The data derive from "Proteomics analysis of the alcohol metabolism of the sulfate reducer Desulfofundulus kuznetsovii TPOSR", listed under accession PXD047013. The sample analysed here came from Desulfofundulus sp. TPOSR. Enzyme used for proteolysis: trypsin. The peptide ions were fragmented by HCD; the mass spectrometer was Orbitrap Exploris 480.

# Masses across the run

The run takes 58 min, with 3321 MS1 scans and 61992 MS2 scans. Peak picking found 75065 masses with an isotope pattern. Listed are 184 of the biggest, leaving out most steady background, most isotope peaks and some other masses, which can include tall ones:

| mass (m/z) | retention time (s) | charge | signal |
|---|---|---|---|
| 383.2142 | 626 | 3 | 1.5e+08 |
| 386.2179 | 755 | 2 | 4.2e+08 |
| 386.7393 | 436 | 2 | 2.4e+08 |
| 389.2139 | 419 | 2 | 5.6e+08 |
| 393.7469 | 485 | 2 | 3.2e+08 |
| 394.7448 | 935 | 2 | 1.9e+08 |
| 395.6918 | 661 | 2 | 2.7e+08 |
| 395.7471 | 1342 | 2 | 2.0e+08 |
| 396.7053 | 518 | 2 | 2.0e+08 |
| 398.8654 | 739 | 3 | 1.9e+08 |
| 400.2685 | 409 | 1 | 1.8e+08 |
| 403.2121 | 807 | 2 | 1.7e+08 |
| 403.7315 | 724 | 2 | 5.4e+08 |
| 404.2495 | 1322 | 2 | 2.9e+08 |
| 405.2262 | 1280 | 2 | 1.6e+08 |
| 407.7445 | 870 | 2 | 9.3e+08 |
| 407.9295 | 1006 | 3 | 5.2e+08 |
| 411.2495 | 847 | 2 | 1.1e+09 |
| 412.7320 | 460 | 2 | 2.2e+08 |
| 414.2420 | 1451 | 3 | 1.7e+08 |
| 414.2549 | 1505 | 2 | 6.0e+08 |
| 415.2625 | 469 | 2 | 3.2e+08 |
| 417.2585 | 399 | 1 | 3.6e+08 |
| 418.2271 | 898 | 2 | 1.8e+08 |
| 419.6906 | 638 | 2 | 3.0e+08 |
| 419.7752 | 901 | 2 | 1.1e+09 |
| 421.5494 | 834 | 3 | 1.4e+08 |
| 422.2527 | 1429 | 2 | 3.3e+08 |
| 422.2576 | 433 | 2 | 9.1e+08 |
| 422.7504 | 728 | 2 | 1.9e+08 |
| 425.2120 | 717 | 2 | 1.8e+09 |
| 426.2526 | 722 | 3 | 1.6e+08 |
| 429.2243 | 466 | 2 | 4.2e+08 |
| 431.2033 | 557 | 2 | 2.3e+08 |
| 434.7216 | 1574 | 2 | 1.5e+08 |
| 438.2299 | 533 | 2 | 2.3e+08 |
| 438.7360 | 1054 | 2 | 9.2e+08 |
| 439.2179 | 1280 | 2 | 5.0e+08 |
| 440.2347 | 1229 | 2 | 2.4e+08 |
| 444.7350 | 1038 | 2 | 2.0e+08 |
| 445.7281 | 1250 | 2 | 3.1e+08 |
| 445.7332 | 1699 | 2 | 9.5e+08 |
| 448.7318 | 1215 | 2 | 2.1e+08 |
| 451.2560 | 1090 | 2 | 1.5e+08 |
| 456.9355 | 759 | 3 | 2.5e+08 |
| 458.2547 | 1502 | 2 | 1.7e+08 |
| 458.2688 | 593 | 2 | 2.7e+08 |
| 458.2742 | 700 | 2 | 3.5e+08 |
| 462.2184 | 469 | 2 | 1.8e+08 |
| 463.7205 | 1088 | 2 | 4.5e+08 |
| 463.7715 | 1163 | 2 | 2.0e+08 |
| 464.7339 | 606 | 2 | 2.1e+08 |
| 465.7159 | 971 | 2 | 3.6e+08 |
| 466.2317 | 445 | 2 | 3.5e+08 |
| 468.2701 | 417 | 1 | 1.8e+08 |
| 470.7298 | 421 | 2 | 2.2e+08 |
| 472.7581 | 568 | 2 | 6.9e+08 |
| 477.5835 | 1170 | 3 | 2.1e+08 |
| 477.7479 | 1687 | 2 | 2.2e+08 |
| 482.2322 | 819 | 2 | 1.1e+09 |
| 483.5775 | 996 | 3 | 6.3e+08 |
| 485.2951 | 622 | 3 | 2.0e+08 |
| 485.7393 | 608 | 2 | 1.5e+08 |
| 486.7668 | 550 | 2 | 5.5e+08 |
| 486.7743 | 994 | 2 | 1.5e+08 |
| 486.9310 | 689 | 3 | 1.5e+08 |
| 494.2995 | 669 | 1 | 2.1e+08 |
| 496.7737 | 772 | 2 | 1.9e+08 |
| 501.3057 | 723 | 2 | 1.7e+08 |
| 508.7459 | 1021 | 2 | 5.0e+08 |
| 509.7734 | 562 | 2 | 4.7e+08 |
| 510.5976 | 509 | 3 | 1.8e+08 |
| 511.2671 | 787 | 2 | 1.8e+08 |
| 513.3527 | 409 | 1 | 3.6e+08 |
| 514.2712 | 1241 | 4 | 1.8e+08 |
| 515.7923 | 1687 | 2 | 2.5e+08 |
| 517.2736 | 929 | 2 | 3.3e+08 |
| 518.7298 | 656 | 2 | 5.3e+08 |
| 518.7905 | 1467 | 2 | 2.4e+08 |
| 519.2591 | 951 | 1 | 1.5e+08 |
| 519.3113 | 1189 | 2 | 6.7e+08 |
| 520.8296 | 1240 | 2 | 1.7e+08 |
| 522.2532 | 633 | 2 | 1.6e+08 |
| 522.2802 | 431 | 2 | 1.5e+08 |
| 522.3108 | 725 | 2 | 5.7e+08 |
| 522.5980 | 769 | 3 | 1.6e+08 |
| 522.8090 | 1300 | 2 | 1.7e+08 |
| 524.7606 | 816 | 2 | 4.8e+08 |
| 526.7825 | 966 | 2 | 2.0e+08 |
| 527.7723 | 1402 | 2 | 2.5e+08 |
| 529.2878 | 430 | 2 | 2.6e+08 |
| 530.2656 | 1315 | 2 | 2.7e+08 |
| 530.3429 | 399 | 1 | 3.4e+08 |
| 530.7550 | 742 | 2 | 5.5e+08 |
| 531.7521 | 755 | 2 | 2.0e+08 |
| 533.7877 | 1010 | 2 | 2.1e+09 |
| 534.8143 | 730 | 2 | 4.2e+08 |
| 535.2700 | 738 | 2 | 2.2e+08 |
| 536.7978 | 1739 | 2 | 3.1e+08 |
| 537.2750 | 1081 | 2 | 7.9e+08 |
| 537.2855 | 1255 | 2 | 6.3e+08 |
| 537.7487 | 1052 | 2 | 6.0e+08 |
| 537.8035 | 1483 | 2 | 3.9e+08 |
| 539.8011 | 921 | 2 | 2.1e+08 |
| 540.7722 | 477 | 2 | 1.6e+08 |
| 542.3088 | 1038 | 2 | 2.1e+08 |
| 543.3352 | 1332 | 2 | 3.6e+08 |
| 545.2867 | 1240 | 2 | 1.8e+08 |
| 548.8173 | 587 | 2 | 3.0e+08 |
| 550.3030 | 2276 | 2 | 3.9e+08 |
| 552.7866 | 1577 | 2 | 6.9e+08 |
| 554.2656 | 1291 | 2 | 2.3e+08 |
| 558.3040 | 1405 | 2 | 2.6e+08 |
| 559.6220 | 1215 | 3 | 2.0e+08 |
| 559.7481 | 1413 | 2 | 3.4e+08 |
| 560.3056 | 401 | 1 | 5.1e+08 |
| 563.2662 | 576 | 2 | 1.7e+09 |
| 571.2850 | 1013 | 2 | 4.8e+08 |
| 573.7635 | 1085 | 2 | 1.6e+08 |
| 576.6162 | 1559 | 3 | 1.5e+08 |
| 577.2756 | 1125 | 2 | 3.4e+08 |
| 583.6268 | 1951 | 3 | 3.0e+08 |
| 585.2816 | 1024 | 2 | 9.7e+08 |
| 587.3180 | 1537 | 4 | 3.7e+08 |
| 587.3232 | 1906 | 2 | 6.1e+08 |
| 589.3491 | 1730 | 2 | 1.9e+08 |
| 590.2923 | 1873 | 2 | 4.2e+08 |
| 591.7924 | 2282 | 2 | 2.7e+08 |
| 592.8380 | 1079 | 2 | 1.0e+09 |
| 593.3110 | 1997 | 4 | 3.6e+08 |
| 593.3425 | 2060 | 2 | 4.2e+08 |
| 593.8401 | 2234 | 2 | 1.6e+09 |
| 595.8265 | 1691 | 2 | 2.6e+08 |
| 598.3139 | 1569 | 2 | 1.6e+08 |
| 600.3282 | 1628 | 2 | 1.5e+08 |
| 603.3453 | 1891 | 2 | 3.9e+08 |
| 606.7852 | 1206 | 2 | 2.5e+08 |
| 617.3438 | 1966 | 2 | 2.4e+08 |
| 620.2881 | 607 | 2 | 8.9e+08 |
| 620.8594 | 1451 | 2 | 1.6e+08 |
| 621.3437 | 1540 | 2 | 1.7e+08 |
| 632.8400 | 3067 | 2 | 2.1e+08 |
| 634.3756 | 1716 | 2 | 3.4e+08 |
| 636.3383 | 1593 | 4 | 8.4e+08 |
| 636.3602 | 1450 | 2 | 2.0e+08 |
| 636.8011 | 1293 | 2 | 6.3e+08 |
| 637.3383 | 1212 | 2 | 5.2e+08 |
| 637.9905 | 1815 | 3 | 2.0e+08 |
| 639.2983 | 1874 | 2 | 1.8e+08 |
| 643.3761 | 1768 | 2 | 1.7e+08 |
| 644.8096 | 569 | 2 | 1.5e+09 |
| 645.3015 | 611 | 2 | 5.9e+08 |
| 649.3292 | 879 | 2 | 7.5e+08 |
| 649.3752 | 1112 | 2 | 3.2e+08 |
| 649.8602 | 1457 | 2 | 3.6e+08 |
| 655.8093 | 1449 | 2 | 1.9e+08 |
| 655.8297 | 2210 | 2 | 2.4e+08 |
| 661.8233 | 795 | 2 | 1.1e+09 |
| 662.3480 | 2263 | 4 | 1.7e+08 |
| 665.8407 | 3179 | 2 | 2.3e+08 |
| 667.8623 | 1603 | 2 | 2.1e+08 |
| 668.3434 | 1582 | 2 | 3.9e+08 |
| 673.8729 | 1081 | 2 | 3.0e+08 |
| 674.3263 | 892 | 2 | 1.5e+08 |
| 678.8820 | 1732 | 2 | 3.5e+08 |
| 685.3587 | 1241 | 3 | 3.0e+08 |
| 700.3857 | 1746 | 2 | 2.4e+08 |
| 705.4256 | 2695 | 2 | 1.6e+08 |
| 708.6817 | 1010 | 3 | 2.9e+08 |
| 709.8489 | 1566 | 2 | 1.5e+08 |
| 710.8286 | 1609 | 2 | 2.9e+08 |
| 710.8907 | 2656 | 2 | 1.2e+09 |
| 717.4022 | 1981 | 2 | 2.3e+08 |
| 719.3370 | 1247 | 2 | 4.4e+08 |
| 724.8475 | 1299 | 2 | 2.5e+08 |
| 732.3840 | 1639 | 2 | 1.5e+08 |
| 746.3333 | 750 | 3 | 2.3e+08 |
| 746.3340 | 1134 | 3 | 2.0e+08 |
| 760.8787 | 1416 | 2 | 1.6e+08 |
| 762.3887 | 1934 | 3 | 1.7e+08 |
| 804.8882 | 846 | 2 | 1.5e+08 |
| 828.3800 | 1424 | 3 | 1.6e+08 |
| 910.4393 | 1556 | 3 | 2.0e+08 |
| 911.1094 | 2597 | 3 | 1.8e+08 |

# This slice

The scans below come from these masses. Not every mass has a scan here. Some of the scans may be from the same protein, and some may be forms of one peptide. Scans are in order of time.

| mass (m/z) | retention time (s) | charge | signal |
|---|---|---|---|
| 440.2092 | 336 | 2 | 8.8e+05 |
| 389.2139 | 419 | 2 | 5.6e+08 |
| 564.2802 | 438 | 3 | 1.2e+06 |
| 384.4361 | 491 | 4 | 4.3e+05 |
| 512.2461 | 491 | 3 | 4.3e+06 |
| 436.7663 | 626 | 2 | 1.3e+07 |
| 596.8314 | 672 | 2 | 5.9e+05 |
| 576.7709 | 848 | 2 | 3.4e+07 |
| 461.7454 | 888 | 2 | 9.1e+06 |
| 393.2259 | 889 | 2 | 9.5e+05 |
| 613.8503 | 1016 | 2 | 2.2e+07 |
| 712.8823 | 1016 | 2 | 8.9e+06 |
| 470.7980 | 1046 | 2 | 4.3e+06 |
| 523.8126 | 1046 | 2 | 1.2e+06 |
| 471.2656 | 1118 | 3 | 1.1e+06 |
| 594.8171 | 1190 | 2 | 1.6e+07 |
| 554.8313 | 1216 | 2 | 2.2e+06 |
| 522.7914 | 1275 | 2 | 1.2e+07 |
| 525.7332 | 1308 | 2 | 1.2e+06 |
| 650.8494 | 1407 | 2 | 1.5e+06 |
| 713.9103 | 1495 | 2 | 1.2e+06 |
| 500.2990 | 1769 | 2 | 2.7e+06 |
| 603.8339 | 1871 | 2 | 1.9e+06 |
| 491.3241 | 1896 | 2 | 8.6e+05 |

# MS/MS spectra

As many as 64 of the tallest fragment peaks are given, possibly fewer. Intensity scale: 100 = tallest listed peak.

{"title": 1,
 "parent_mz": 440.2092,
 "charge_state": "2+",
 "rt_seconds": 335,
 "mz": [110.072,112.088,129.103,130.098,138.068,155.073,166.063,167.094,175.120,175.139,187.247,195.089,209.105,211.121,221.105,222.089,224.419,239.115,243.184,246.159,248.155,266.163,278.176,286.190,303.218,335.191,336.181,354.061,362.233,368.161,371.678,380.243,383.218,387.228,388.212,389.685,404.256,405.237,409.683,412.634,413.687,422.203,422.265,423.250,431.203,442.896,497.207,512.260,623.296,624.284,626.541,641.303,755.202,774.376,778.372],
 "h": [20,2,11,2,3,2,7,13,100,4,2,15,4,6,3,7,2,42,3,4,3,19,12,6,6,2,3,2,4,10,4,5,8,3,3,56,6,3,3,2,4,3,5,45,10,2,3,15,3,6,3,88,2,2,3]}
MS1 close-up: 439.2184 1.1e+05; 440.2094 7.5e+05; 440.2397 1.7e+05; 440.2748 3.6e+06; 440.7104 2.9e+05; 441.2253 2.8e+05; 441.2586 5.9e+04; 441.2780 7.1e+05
Match: THEEHAR
How sure: 0.99
Assignments:
mz,ion
110.072,immonium H
112.088,immonium R-NH3
175.120,y1
209.105,int(HA)
211.121,a2
221.105,b2-H2O
239.115,b2
246.159,y2
368.161,b3
383.218,y3
389.685,y6^2
431.203,parent-H2O^2
497.207,b4
512.260,y4
623.296,y5-H2O
624.284,y5-NH3
641.303,y5
778.372,y6

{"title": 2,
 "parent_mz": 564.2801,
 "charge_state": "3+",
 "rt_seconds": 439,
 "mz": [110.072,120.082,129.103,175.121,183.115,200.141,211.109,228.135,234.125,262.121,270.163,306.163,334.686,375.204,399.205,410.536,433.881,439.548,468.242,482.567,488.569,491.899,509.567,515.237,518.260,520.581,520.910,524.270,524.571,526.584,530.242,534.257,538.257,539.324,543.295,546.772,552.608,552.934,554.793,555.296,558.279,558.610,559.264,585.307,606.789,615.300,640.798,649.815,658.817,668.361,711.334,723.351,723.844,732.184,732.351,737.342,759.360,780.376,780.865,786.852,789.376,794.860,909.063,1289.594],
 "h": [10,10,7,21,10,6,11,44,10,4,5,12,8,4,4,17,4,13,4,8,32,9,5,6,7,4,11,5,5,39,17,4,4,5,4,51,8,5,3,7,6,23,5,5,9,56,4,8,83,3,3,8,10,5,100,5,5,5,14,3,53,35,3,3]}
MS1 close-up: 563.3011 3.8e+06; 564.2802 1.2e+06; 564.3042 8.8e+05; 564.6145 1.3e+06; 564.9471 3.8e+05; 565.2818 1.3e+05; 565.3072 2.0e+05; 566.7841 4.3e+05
Match: LNFSHGTHEEHARR
How sure: 0.99
Assignments:
mz,ion
110.072,immonium H
120.082,immonium F
175.121,y1
200.141,a2
211.109,b2-NH3
228.135,b2
234.125,int(NF-CO)
262.121,int(NF)
270.163,y4^2
334.686,y5^2
375.204,b3
399.205,y6^2
439.548,y11^3
488.569,y12^3
518.260,y8^2
526.584,y13^3
538.257,y9-NH3^2
539.324,y4
546.772,y9^2
558.279,parent-H2O^3
558.610,parent-NH3^3
606.789,y10-NH3^2
615.300,y10^2
649.815,y11-H2O^2
658.817,y11^2
668.361,y5
723.351,y12-H2O^2
723.844,y12-NH3^2
732.351,y12^2
780.376,y6-NH3
780.865,y13-NH3^2
789.376,y13^2

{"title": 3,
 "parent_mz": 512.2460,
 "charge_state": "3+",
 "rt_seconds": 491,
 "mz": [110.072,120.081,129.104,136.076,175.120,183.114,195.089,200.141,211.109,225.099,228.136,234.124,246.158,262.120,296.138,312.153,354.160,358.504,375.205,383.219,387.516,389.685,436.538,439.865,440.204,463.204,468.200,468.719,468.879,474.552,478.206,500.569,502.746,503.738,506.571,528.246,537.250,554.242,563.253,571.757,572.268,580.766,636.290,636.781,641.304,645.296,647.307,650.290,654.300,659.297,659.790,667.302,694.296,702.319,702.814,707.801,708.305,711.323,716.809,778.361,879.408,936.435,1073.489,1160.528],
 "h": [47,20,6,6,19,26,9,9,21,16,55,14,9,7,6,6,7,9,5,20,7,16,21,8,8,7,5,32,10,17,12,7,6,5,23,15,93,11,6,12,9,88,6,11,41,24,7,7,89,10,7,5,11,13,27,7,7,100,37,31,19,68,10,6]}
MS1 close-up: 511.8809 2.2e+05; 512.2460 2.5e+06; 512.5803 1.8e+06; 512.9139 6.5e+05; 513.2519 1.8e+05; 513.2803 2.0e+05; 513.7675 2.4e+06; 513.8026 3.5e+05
Relative to scan 2, the neutral mass is about 156.10 Da lighter. Recurring here: scan 2's b2, b3 and y1. Moved by the same mass, divided by the ion's charge: that scan's y4 to 383.219 (y3 here), y8^2 to 440.204 (y7^2 here), y9^2 to 468.719 (y8^2 here), y10^2 to 537.250 (y9^2 here), y11^2 to 580.766 (y10^2 here).
Match: LNFSHGTHEEHAR
How sure: 0.99
Assignments:
mz,ion
110.072,immonium H
120.081,immonium F
175.120,y1
195.089,int(HG)
200.141,a2
211.109,b2-NH3
225.099,int(SH)
228.136,b2
234.124,int(NF-CO)
246.158,y2
262.120,int(NF)
296.138,int(HGT)
312.153,y5-H2O^2
375.205,b3
383.219,y3
387.516,y10^3
389.685,y6^2
436.538,y11^3
440.204,y7^2
468.719,y8^2
474.552,y12^3
506.571,parent-NH3^3
528.246,y9-H2O^2
537.250,y9^2
571.757,y10-H2O^2
580.766,y10^2
636.290,b11-H2O^2
636.781,b11-NH3^2
641.304,y5
645.296,b11^2
654.300,y11^2
702.319,y12-H2O^2
702.814,y12-NH3^2
711.323,y12^2
778.361,y6
879.408,y7
936.435,y8
1073.489,y9
1160.528,y10

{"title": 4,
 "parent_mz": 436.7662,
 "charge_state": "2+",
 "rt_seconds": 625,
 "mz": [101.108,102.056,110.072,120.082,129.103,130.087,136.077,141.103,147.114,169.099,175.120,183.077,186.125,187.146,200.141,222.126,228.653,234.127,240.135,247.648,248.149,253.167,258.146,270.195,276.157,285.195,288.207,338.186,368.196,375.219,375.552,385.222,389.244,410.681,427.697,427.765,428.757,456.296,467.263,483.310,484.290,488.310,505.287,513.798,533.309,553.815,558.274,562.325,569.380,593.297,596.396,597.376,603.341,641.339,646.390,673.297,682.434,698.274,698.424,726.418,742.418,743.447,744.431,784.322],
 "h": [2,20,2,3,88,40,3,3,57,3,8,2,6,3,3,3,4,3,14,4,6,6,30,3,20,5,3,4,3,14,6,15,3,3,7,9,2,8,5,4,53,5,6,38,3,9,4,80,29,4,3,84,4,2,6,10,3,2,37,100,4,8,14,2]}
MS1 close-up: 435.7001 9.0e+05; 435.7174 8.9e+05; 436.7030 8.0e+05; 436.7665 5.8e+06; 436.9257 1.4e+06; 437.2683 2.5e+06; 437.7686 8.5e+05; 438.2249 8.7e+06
Match: LRDVIEK
How sure: 0.95
Assignments:
mz,ion
101.108,immonium K
102.056,immonium E
129.103,y1-H2O
130.087,y1-NH3
147.114,y1
253.167,b2-NH3
258.146,y2-H2O
270.195,b2
276.157,y2
368.196,b3-NH3
385.222,b3
389.244,y3
427.765,parent-H2O^2
456.296,a4
467.263,b4-NH3
484.290,b4
488.310,y4
569.380,a5
597.376,b5
603.341,y5
698.424,a6
726.418,b6
742.418,y6-NH3

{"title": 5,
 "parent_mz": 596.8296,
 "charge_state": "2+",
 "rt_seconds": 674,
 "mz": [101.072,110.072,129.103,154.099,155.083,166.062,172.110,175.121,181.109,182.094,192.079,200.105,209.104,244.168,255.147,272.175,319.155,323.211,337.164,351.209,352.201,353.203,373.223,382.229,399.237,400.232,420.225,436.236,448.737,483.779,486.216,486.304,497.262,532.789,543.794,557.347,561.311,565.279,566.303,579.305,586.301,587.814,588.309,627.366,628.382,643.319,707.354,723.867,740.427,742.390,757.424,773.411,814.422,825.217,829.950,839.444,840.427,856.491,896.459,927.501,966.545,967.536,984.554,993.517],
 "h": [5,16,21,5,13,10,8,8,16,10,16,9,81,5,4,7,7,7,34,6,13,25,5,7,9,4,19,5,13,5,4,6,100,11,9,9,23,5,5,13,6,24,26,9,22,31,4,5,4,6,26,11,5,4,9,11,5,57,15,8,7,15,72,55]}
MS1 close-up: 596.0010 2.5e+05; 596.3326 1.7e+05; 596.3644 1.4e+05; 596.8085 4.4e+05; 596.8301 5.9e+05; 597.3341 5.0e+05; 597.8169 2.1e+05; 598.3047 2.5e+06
Match: AHQVEAAITPR
How sure: 0.99
Assignments:
mz,ion
101.072,immonium Q
110.072,immonium H
175.121,y1
181.109,a2
209.104,b2
255.147,y2-NH3
272.175,y2
319.155,b3-H2O
337.164,b3
373.223,y3
436.236,b4
483.779,y9-H2O^2
486.304,y4
557.347,y5
561.311,y10^2
565.279,b5
588.309,parent-NH3^2
628.382,y6
707.354,b7
757.424,y7
856.491,y8
966.545,y9-H2O
967.536,y9-NH3
984.554,y9

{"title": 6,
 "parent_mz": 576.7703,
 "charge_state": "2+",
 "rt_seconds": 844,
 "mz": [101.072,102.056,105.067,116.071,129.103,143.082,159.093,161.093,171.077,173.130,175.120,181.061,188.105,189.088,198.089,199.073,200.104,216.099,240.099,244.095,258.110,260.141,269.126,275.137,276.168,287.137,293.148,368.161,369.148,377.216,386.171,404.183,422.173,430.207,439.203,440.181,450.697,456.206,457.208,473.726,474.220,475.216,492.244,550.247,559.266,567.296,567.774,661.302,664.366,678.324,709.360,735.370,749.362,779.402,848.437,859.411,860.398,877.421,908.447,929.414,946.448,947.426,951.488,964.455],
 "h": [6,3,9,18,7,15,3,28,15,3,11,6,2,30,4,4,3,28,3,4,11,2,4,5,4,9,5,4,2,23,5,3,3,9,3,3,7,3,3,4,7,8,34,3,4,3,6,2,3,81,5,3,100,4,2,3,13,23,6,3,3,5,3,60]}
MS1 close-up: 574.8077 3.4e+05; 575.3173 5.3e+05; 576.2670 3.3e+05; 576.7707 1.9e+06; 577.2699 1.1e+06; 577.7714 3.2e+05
Match: STSQAWDTTR
How sure: 0.99
Assignments:
mz,ion
101.072,immonium Q
159.093,immonium W
161.093,a2
171.077,b2-H2O
175.120,y1
188.105,int(SQ-CO)
189.088,b2
198.089,int(SQ-H2O)
200.104,int(QA)
216.099,int(SQ)
258.110,b3-H2O
269.126,int(SQA-H2O)
276.168,y2
287.137,int(SQA)
377.216,y3
386.171,b4-H2O
404.183,b4
430.207,y7-H2O^2
457.208,b5-H2O
473.726,y8-H2O^2
474.220,y8-NH3^2
475.216,b5
492.244,y4
661.302,b6
678.324,y5
749.362,y6
859.411,y7-H2O
860.398,y7-NH3
877.421,y7
946.448,y8-H2O
947.426,y8-NH3
964.455,y8

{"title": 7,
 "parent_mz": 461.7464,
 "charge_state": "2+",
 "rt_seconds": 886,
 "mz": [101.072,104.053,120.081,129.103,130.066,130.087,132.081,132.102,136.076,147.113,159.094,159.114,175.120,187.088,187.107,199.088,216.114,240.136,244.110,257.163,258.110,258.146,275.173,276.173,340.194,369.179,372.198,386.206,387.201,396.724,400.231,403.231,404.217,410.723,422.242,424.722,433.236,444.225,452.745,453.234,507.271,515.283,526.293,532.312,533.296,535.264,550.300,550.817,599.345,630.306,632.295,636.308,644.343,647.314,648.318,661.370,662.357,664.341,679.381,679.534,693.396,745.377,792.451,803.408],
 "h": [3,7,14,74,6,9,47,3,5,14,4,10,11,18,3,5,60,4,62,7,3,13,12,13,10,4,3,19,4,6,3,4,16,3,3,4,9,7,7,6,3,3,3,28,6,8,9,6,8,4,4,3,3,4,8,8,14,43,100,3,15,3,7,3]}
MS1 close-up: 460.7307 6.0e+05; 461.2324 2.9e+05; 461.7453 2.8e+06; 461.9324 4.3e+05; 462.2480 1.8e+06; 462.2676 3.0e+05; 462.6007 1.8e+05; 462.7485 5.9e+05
Match: GWFKEQK
How sure: 0.99
Assignments:
mz,ion
101.072,immonium Q
120.081,immonium F
129.103,y1-H2O
130.087,y1-NH3
147.113,y1
159.094,immonium W
216.114,a2
244.110,b2
257.163,y2-H2O
258.110,int(EQ)
258.146,y2-NH3
275.173,y2
276.173,int(FK)
340.194,y5^2
386.206,y3-H2O
404.217,y3
424.722,y6-NH3^2
433.236,y6^2
452.745,parent-H2O^2
453.234,parent-NH3^2
515.283,y4-NH3
532.312,y4
630.306,b5-H2O
648.318,b5
661.370,y5-H2O
662.357,y5-NH3
679.381,y5

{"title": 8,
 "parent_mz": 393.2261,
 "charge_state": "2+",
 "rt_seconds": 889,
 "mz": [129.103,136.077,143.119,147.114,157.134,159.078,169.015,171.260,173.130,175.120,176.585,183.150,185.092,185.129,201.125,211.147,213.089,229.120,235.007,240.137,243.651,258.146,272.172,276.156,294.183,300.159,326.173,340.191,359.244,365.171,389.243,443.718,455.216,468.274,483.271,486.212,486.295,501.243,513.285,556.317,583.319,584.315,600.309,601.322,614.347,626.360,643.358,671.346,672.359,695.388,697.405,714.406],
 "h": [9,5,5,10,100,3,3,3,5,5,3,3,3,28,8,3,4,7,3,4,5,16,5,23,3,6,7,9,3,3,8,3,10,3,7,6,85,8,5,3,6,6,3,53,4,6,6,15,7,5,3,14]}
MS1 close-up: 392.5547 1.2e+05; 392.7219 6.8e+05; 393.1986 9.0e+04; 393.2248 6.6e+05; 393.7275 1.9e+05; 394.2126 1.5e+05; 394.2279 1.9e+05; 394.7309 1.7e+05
Match: ALDPIEK
How sure: 0.99
Assignments:
mz,ion
129.103,y1-H2O
147.114,y1
157.134,a2
183.150,int(PI-CO)
185.092,int(DP-CO)
185.129,b2
201.125,int(LD-CO)
211.147,int(PI)
213.089,int(DP)
229.120,int(LD)
243.651,y4^2
258.146,y2-H2O
276.156,y2
300.159,b3
326.173,int(LDP)
340.191,int(PIE)
389.243,y3
455.216,int(DPIE)
486.295,y4
583.319,y5-H2O
601.322,y5
714.406,y6

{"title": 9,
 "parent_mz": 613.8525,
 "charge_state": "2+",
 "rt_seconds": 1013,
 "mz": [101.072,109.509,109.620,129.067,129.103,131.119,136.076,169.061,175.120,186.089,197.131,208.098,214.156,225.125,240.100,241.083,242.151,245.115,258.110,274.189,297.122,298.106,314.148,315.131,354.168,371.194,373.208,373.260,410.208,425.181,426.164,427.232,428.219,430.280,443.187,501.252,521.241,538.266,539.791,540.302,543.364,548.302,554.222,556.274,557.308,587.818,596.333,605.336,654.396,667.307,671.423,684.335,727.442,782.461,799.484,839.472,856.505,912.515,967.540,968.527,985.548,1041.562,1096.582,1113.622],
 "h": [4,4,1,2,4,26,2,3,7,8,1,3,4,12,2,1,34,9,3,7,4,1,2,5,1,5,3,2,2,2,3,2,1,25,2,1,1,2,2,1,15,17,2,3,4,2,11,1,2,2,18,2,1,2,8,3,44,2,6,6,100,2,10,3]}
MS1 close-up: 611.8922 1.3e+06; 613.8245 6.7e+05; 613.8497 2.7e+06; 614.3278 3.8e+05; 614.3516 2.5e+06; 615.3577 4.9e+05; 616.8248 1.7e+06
Match: LQEGQQIGVVR
How sure: 0.99
Assignments:
mz,ion
101.072,immonium Q
175.120,y1
186.089,int(GQ)
214.156,a2
225.125,b2-NH3
240.100,int(QE-H2O)
242.151,b2
258.110,int(QE)
274.189,y2
297.122,int(QEG-H2O)
314.148,int(GQQ)
315.131,int(QEG)
354.168,b3-NH3
371.194,b3
373.260,y3
410.208,b4-H2O
427.232,int(GQQI)
428.219,b4
430.280,y4
538.266,b5-H2O
543.364,y5
548.302,y10-H2O^2
556.274,b5
557.308,y10^2
605.336,parent-NH3^2
654.396,y6-NH3
667.307,b6-NH3
671.423,y6
684.335,b6
782.461,y7-NH3
799.484,y7
839.472,y8-NH3
856.505,y8
967.540,y9-H2O
968.527,y9-NH3
985.548,y9
1096.582,y10-NH3

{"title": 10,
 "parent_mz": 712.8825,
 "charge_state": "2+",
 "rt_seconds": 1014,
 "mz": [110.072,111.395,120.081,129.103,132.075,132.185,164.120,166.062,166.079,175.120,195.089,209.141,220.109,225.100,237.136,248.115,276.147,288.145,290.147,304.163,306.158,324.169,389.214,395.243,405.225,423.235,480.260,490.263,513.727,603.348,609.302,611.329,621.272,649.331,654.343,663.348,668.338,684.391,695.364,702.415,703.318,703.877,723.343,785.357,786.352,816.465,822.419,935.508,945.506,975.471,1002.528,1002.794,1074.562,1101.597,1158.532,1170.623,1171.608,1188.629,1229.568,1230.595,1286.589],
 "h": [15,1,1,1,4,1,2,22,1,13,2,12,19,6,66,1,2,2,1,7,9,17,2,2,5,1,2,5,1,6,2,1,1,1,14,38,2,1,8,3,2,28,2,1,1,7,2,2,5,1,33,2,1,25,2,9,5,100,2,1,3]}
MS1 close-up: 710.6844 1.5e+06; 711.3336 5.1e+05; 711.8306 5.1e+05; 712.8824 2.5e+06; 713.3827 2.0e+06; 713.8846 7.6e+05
Match: VHSVGENVITVDR
How sure: 0.99
Assignments:
mz,ion
110.072,immonium H
175.120,y1
209.141,a2
225.100,int(HS)
237.136,b2
290.147,y2
306.158,b3-H2O
324.169,b3
389.214,y3
395.243,a4
405.225,b4-H2O
423.235,b4
480.260,b5
490.263,y4
603.348,y5
609.302,b6
654.343,y12-H2O^2
663.348,y12^2
702.415,y6
703.877,parent-H2O^2
723.343,b7
816.465,y7
822.419,b8
935.508,b9
945.506,y8
1002.528,y9
1101.597,y10
1170.623,y11-H2O
1171.608,y11-NH3
1188.629,y11

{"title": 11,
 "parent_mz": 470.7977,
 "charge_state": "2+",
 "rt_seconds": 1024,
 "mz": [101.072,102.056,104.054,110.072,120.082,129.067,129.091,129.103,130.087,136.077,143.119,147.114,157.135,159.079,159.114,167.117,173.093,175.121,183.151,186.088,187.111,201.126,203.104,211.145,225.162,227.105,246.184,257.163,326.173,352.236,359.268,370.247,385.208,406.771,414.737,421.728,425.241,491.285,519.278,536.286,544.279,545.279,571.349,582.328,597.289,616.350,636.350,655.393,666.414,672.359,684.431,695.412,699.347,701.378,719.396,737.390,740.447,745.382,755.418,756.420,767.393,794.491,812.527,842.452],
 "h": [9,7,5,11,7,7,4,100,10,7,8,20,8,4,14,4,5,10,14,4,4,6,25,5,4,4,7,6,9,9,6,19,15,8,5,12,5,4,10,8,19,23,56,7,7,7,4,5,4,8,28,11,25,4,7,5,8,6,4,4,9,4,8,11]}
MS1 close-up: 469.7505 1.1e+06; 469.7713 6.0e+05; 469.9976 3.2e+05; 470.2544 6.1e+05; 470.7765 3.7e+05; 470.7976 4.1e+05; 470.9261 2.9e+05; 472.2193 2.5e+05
Match: GAKLPDIVK
How sure: 0.99
Assignments:
mz,ion
101.072,a2
129.067,b2
129.103,y1-H2O
130.087,y1-NH3
147.114,y1
246.184,y2
257.163,b3
326.173,int(LPD)
352.236,b4-H2O
359.268,y3
370.247,b4
406.771,y7^2
425.241,int(PDIV)
571.349,y5
582.328,b6
684.431,y6
695.412,b7
794.491,b8
812.527,y7

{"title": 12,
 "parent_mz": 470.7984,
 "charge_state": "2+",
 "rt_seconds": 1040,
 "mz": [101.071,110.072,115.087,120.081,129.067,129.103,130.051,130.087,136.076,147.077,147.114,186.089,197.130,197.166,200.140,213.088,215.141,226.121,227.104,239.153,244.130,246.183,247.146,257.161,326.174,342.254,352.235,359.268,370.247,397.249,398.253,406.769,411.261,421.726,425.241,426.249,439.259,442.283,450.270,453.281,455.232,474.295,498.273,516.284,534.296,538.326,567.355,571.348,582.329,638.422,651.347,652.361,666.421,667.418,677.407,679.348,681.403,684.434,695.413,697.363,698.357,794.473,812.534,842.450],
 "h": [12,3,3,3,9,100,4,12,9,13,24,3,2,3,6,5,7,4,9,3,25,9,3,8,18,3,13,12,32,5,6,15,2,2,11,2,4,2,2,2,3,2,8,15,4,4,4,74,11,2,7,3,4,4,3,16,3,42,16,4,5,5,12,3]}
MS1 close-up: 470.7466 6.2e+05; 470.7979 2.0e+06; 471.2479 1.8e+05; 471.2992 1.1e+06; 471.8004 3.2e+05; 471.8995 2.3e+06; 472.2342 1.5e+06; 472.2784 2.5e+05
Same precursor as scan 11 and at about the same time. Shared peaks include that scan's b7, y1, y2, y3, y5, y6, y7 and y7^2.
Match: GAKLPDIVK
How sure: 0.99
Assignments:
mz,ion
101.071,a2
129.067,b2
129.103,y1-H2O
130.087,y1-NH3
147.114,y1
200.140,int(AK)
213.088,int(PD)
239.153,b3-H2O
246.183,y2
257.161,b3
326.174,int(LPD)
342.254,a4
352.235,b4-H2O
359.268,y3
370.247,b4
398.253,y7-NH3^2
406.769,y7^2
425.241,int(PDIV)
439.259,int(LPDI)
442.283,y8^2
450.270,b5-NH3
474.295,y4
571.348,y5
582.329,b6
666.421,y6-H2O
667.418,a7
677.407,b7-H2O
684.434,y6
695.413,b7
812.534,y7

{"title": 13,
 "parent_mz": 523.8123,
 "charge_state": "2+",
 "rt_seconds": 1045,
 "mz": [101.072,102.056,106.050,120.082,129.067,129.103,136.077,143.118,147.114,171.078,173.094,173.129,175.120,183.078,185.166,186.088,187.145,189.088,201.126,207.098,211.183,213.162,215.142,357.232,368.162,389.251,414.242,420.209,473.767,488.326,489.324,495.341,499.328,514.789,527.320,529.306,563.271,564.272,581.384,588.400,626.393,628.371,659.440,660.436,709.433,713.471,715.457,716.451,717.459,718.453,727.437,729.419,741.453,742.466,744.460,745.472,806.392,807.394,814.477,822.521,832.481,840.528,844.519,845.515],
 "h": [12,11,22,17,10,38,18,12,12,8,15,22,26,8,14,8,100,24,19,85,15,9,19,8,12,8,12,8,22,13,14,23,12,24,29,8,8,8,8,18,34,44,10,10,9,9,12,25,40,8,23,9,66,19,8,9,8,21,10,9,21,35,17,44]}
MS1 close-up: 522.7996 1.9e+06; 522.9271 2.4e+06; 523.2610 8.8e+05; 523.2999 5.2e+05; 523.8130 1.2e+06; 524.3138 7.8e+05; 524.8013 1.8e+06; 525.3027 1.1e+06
Match: TIGKEVIVTS
How sure: 0.99
Assignments:
mz,ion
102.056,immonium E
106.050,y1
187.145,a2
189.088,y2-H2O
207.098,y2
215.142,b2
529.306,b5
628.371,b6
741.453,b7
814.477,y8-H2O
822.521,b8-H2O
832.481,y8
840.528,b8

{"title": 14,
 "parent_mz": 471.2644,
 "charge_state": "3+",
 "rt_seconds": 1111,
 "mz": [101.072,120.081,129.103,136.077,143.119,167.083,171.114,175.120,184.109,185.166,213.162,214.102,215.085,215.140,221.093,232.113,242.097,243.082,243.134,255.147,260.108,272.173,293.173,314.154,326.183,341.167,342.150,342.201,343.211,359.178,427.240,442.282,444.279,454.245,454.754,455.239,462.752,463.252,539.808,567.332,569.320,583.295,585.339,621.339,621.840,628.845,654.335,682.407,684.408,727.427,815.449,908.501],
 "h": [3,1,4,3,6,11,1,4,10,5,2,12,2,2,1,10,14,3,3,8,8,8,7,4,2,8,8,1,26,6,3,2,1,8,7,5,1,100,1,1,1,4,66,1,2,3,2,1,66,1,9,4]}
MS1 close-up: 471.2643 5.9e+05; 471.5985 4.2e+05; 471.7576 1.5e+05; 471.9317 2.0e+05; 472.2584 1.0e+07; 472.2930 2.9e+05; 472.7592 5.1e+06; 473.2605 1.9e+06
Match: AVYGLPEIHREK
How sure: 0.75
Lower-ranked matches: something unlisted (0.25)
Assignments:
mz,ion
129.103,y1-H2O
136.077,immonium Y
143.119,a2
171.114,b2
454.754,y7^2
539.808,y9^2
569.320,y4
621.339,y10^2
621.840,y10^2 iso1
682.407,y5
908.501,y7
Looks chimeric with: QMVIEAPR (2+), giving y1 175.120, b2 260.108, y2 272.173, y3 343.211, b3 359.178, y5 585.339, y6 684.408, y7 815.449

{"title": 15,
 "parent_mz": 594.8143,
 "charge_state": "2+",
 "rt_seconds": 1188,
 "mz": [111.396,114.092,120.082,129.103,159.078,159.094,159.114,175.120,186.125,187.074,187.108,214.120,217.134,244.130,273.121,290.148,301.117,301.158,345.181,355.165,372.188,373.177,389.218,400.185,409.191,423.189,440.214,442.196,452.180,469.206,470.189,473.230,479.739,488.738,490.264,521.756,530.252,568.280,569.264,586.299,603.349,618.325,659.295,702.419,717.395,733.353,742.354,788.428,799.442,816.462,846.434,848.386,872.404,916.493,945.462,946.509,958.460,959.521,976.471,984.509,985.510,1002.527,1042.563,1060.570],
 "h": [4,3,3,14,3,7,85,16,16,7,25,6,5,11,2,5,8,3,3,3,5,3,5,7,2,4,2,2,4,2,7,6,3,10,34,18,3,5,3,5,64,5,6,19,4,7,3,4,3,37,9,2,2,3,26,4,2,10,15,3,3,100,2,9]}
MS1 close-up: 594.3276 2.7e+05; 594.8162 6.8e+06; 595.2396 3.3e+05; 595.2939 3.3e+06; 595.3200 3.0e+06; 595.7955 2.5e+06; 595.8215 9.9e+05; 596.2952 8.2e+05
Against scan 10, the neutral mass is about 236.14 Da lighter. Shared peaks include scan 10's y1, y2, y3, y4, y5, y6, y7 and y9. Shifted by that mass: scan 10's b5 to 244.130 (b3 here).
Match: SVGENVITVDR
How sure: 0.90
Assignments:
mz,ion
159.078,int(GE-CO)
159.114,a2
175.120,y1
186.125,int(NV-CO)
187.074,int(GE)
187.108,b2
214.120,int(NV)
244.130,b3
273.121,y2-NH3
290.148,y2
301.117,int(GEN)
345.181,a4
355.165,b4-H2O
372.188,y3-NH3
373.177,b4
389.218,y3
400.185,int(VGEN)
469.206,b5-H2O
470.189,b5-NH3
490.264,y4
568.280,b6-H2O
569.264,b6-NH3
586.299,parent-NH3^2
603.349,y5
702.419,y6
799.442,y7-NH3
816.462,y7
984.509,y9-H2O
985.510,y9-H2O iso1
1002.527,y9

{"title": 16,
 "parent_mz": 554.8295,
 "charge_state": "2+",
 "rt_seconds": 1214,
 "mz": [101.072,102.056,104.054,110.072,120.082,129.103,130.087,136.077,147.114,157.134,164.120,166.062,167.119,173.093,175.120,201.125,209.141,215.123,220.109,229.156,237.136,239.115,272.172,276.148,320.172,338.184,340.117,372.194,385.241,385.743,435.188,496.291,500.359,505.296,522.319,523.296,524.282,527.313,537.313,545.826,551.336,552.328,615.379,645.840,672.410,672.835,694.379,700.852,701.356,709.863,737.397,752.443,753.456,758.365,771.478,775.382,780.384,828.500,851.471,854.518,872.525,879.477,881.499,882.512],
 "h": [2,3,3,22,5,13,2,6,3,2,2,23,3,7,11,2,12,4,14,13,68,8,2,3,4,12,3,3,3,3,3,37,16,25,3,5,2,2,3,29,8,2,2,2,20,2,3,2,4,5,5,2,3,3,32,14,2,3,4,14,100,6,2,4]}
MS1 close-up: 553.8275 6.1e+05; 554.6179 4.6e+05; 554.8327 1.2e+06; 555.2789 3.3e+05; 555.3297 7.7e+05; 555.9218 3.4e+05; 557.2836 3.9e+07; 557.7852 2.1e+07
Match: VHTVGDILVR
How sure: 0.99
Assignments:
mz,ion
110.072,immonium H
175.120,y1
201.125,int(TV)
209.141,a2
237.136,b2
239.115,int(HT)
320.172,b3-H2O
338.184,b3
496.291,y9-H2O^2
500.359,y4
505.296,y9^2
545.826,parent-H2O^2
672.410,y6
771.478,y7
854.518,y8-H2O
872.525,y8

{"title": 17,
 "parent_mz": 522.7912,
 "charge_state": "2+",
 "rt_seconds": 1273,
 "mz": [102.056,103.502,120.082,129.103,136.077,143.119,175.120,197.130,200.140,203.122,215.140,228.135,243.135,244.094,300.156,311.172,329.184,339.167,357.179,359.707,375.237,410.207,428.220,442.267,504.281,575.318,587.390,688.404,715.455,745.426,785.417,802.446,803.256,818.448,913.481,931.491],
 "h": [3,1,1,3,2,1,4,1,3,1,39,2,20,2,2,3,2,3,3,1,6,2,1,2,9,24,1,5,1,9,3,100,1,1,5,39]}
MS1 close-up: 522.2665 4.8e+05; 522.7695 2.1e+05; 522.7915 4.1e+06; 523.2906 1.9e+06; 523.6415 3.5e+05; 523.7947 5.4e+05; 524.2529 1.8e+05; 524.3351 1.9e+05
Match: IEGGLAESLR
How sure: 0.99
Assignments:
mz,ion
102.056,immonium E
175.120,y1
215.140,a2
228.135,int(GGL)
243.135,b2
244.094,int(EGG)
300.156,b3
329.184,a4
339.167,b4-H2O
357.179,b4
375.237,y3
504.281,y4
575.318,y5
688.404,y6
745.426,y7
785.417,y8-NH3
802.446,y8
913.481,y9-H2O
931.491,y9

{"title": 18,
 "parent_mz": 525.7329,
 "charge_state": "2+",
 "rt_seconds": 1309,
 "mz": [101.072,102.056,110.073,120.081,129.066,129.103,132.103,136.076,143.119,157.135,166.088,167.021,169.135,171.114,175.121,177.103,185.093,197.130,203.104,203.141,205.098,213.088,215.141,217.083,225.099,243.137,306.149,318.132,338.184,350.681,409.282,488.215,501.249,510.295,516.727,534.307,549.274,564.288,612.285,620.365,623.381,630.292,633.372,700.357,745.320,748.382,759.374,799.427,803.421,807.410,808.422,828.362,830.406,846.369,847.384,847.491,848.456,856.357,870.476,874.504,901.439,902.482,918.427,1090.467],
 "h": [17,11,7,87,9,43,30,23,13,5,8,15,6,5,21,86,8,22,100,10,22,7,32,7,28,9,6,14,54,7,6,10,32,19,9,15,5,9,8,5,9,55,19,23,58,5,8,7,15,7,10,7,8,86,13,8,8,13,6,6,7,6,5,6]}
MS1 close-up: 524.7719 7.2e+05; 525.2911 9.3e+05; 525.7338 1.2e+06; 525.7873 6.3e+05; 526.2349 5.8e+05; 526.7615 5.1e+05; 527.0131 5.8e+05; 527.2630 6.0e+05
Match: GFTDEYYR
How sure: 0.99
Assignments:
mz,ion
102.056,immonium E
120.081,immonium F
136.076,immonium Y
175.121,y1
177.103,a2
205.098,b2
217.083,int(TD)
306.149,b3
338.184,y2
488.215,y7-H2O^2
501.249,y3
516.727,parent-H2O^2
612.285,y4-H2O
630.292,y4
745.320,y5
828.362,y6-H2O
846.369,y6

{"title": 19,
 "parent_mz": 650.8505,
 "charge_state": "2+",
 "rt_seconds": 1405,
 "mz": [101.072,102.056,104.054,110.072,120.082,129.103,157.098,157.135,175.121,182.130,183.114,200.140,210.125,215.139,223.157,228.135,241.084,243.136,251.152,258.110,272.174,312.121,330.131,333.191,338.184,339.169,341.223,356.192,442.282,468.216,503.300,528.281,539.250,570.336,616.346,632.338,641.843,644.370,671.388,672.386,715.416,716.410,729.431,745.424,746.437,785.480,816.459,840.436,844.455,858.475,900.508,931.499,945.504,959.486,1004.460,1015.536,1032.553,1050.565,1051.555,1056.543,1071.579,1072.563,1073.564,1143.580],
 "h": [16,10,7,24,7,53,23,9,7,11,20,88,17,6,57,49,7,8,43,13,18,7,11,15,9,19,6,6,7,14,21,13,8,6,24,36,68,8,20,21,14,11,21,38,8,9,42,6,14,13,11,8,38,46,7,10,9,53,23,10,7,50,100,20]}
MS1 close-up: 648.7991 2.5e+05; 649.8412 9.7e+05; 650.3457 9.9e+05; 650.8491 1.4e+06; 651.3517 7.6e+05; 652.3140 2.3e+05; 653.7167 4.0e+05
Match: QVQEALEAVASR
How sure: 0.99
Assignments:
mz,ion
101.072,a1
102.056,immonium E
175.121,y1
200.140,a2
210.125,b2-H2O
215.139,int(LE-CO)
228.135,b2
243.136,int(LE)
258.110,int(QE)
333.191,y3
338.184,b3-H2O
339.169,b3-NH3
356.192,b3
468.216,b4-NH3
503.300,y5
528.281,y10-H2O^2
539.250,b5-NH3
632.338,y6
641.843,parent-H2O^2
745.424,y7
816.459,y8
945.504,y9
1056.543,y10-NH3
1073.564,y10

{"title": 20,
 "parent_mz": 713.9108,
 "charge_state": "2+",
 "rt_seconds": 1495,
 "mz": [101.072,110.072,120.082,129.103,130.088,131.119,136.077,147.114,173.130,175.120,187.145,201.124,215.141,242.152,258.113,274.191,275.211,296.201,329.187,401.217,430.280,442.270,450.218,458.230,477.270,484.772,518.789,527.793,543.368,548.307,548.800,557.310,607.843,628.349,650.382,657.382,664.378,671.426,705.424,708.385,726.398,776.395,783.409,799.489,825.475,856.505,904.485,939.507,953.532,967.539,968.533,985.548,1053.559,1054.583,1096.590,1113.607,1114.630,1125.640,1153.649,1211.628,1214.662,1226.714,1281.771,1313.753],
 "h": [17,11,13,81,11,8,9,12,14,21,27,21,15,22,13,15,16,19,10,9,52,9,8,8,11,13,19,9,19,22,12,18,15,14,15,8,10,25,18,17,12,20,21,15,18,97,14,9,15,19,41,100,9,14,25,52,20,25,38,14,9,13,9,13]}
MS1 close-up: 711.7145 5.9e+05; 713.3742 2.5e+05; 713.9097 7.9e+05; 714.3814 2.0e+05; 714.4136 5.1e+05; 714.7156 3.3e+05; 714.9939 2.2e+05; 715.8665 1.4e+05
Relative to scan 9, the neutral mass is about 200.12 Da heavier. Recurring here: scan 9's y2, y4, y5, y6, y7, y8, y9 and y10^2. Shifted by that mass: scan 9's b2 to 442.270 (b4 here).
Match: ISLQEGQQIGVVR
How sure: 0.99
Assignments:
mz,ion
101.072,immonium Q
173.130,a2
175.120,y1
201.124,b2
242.152,int(LQ)
258.113,int(QE)
274.191,y2
296.201,b3-H2O
329.187,int(SLQ)
430.280,y4
442.270,b4
458.230,int(SLQE)
484.772,y9-NH3^2
543.368,y5
548.307,y10-H2O^2
548.800,y10-NH3^2
557.310,y10^2
671.426,y6
799.489,y7
856.505,y8
967.539,y9-H2O
968.533,y9-NH3
985.548,y9
1096.590,y10-NH3
1113.607,y10
1125.640,a11
1153.649,b11
1226.714,y11

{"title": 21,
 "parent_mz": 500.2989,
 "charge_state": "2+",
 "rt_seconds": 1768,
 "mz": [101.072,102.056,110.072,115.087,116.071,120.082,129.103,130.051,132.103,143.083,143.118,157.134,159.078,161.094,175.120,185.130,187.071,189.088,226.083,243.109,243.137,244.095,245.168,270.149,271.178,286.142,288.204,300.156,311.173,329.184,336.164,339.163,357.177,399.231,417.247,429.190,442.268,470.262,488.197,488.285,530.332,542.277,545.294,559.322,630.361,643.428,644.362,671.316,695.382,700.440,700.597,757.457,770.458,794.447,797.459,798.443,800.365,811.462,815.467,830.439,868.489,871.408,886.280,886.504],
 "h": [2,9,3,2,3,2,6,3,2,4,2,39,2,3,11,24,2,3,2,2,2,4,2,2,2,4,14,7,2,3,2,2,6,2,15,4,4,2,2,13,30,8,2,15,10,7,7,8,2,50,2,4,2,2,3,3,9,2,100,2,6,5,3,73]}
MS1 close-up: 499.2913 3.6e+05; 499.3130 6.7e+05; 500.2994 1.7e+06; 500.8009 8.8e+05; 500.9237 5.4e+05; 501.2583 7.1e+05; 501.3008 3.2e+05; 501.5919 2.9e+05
Match: IADGLIELR
How sure: 0.99
Assignments:
mz,ion
102.056,immonium E
157.134,a2
159.078,int(AD-CO)
175.120,y1
185.130,b2
187.071,int(AD)
243.137,int(IE)
244.095,int(ADG)
271.178,y2-NH3
286.142,int(DGL)
288.204,y2
300.156,b3
329.184,a4
357.177,b4
417.247,y3
442.268,a5
470.262,b5
530.332,y4
700.440,y6
797.459,y7-H2O
798.443,y7-NH3
815.467,y7
868.489,y8-H2O
886.504,y8

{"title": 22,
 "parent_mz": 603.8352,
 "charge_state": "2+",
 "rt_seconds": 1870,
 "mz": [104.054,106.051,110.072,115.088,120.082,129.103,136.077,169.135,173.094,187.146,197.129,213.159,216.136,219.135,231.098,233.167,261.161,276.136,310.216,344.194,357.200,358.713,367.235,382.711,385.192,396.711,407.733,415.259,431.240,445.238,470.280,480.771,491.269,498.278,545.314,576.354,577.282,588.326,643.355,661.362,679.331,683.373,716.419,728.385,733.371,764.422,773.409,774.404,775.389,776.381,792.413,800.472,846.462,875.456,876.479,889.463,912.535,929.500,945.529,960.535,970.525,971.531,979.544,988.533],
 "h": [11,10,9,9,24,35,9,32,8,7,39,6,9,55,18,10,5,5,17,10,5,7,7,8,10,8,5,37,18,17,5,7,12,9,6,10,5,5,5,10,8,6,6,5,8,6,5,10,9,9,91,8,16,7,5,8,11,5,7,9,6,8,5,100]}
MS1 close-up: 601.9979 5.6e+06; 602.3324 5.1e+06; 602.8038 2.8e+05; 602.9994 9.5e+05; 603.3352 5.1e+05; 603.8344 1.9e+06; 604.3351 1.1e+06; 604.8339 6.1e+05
Match: SKQFIGMPVIS
How sure: 0.99
Assignments:
mz,ion
104.054,immonium M
106.051,y1
120.082,immonium F
169.135,int(PV-CO)
197.129,int(PV)
213.159,int(VI)
216.136,b2
219.135,y2
233.167,int(FI-CO)
261.161,int(FI)
276.136,int(QF)
310.216,int(PVI)
344.194,b3
385.192,int(GMPV)
396.711,b7^2
415.259,y4
445.238,b8^2
491.269,b4
643.355,b6-H2O
661.362,b6
716.419,y7
764.422,a7
774.404,b7-H2O
775.389,b7-NH3
792.413,b7
889.463,b8
960.535,a9
970.525,b9-H2O
988.533,b9

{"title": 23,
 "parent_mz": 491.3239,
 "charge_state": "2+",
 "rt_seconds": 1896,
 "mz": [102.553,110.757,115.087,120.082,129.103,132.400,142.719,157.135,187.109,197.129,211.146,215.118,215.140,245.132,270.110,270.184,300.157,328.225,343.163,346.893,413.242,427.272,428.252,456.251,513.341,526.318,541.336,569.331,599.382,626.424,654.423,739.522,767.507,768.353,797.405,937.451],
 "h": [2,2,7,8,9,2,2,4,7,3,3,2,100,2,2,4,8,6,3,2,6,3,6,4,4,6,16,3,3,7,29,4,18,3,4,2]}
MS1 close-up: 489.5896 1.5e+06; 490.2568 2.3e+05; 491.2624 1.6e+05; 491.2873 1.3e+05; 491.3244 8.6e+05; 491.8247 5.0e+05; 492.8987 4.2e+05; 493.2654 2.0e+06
Match: IKGEIILPV
How sure: 0.98
Assignments:
mz,ion
197.129,y2-H2O
211.146,int(LP)
215.140,y2
300.157,int(GEI)
328.225,y3
413.242,int(GEII)
428.252,b4
513.341,a5
541.336,b5
626.424,a6
654.423,b6
767.507,b7

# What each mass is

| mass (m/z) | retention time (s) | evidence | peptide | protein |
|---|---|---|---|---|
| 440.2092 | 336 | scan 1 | THEEHAR | Pyruvate kinase (A0A1M6K6L6) |
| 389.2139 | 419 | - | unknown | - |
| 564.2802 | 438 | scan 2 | LNFSHGTHEEHARR | Pyruvate kinase (A0A1M6K6L6) |
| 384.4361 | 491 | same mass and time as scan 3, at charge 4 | LNFSHGTHEEHAR | Pyruvate kinase (A0A1M6K6L6) |
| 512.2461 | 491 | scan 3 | LNFSHGTHEEHAR | Pyruvate kinase (A0A1M6K6L6) |
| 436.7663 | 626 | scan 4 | LRDVIEK | rpsM |
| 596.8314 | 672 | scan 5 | AHQVEAAITPR | Aminotransferase (A0A1M6KAC3) |
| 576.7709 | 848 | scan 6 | STSQAWDTTR | Uncharacterized protein YrrD, contains PRC-barrel domain (A0A1M6CUK1) |
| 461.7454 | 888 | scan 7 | GWFKEQK | Uncharacterized protein YrrD, contains PRC-barrel domain (A0A1M6CUK1) |
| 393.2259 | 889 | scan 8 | ALDPIEK | Pyruvate formate lyase activating enzyme (A0A1M6GT87) |
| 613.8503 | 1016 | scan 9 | LQEGQQIGVVR | Uncharacterized protein YrrD, contains PRC-barrel domain (A0A1M6CUK1) |
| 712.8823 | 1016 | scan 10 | VHSVGENVITVDR | Uncharacterized protein YrrD, contains PRC-barrel domain (A0A1M6CUK1) |
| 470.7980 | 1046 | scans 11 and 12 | GAKLPDIVK | Uncharacterized protein YrrD, contains PRC-barrel domain (A0A1M6CUK1) |
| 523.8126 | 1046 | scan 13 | TIGKEVIVTS | Uncharacterized protein YrrD, contains PRC-barrel domain (A0A1M6CUK1) |
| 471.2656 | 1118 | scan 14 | AVYGLPEIHREK (uncertain) | argC, if the peptide is right |
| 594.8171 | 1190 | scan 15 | SVGENVITVDR | Uncharacterized protein YrrD, contains PRC-barrel domain (A0A1M6CUK1) |
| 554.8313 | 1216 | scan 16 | VHTVGDILVR | Pyruvate kinase (A0A1M6K6L6) |
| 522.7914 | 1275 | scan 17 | IEGGLAESLR | Uncharacterized protein YrrD, contains PRC-barrel domain (A0A1M6CUK1) |
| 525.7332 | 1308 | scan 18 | GFTDEYYR | Pyruvate formate lyase activating enzyme (A0A1M6GT87) |
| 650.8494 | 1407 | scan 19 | QVQEALEAVASR | Prephenate dehydratase (A0A1M6BC41) |
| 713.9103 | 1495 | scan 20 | ISLQEGQQIGVVR | Uncharacterized protein YrrD, contains PRC-barrel domain (A0A1M6CUK1) |
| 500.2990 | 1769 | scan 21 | IADGLIELR | Pyruvate kinase (A0A1M6K6L6) |
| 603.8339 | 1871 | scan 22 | SKQFIGMPVIS | a variant or close relative of Uncharacterized protein YrrD, contains PRC-barrel domain (A0A1M6CUK1) |
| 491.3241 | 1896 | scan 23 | IKGEIILPV | Prephenate dehydratase (A0A1M6BC41) |

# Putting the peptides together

- Scans 1, 2, 3, 16 and 21: 5 peptides of Pyruvate kinase (SAMN02745219_02798, A0A1M6K6L6, Desulfofundulus thermosubterraneus). These scans cover residues 33-46, 123-131 and 467-476 of its 583 residues.
- Scans 6, 7, 9, 10, 11, 12, 13, 15, 17, 20 and 22: 10 peptides of Uncharacterized protein YrrD, contains PRC-barrel domain (SAMN02745219_00764, A0A1M6CUK1, Desulfofundulus thermosubterraneus) or of its close relatives.
- Scans 8 and 18: 2 peptides of Pyruvate formate lyase activating enzyme (SAMN02745219_01823, A0A1M6GT87, Desulfofundulus thermosubterraneus). These scans cover residues 56-62 and 183-190 of its 334 residues.
- Scans 19 and 23: 2 peptides of Prephenate dehydratase (SAMN02745219_00385, A0A1M6BC41, Desulfofundulus thermosubterraneus). These scans cover residues 82-90 and 254-265 of its 421 residues.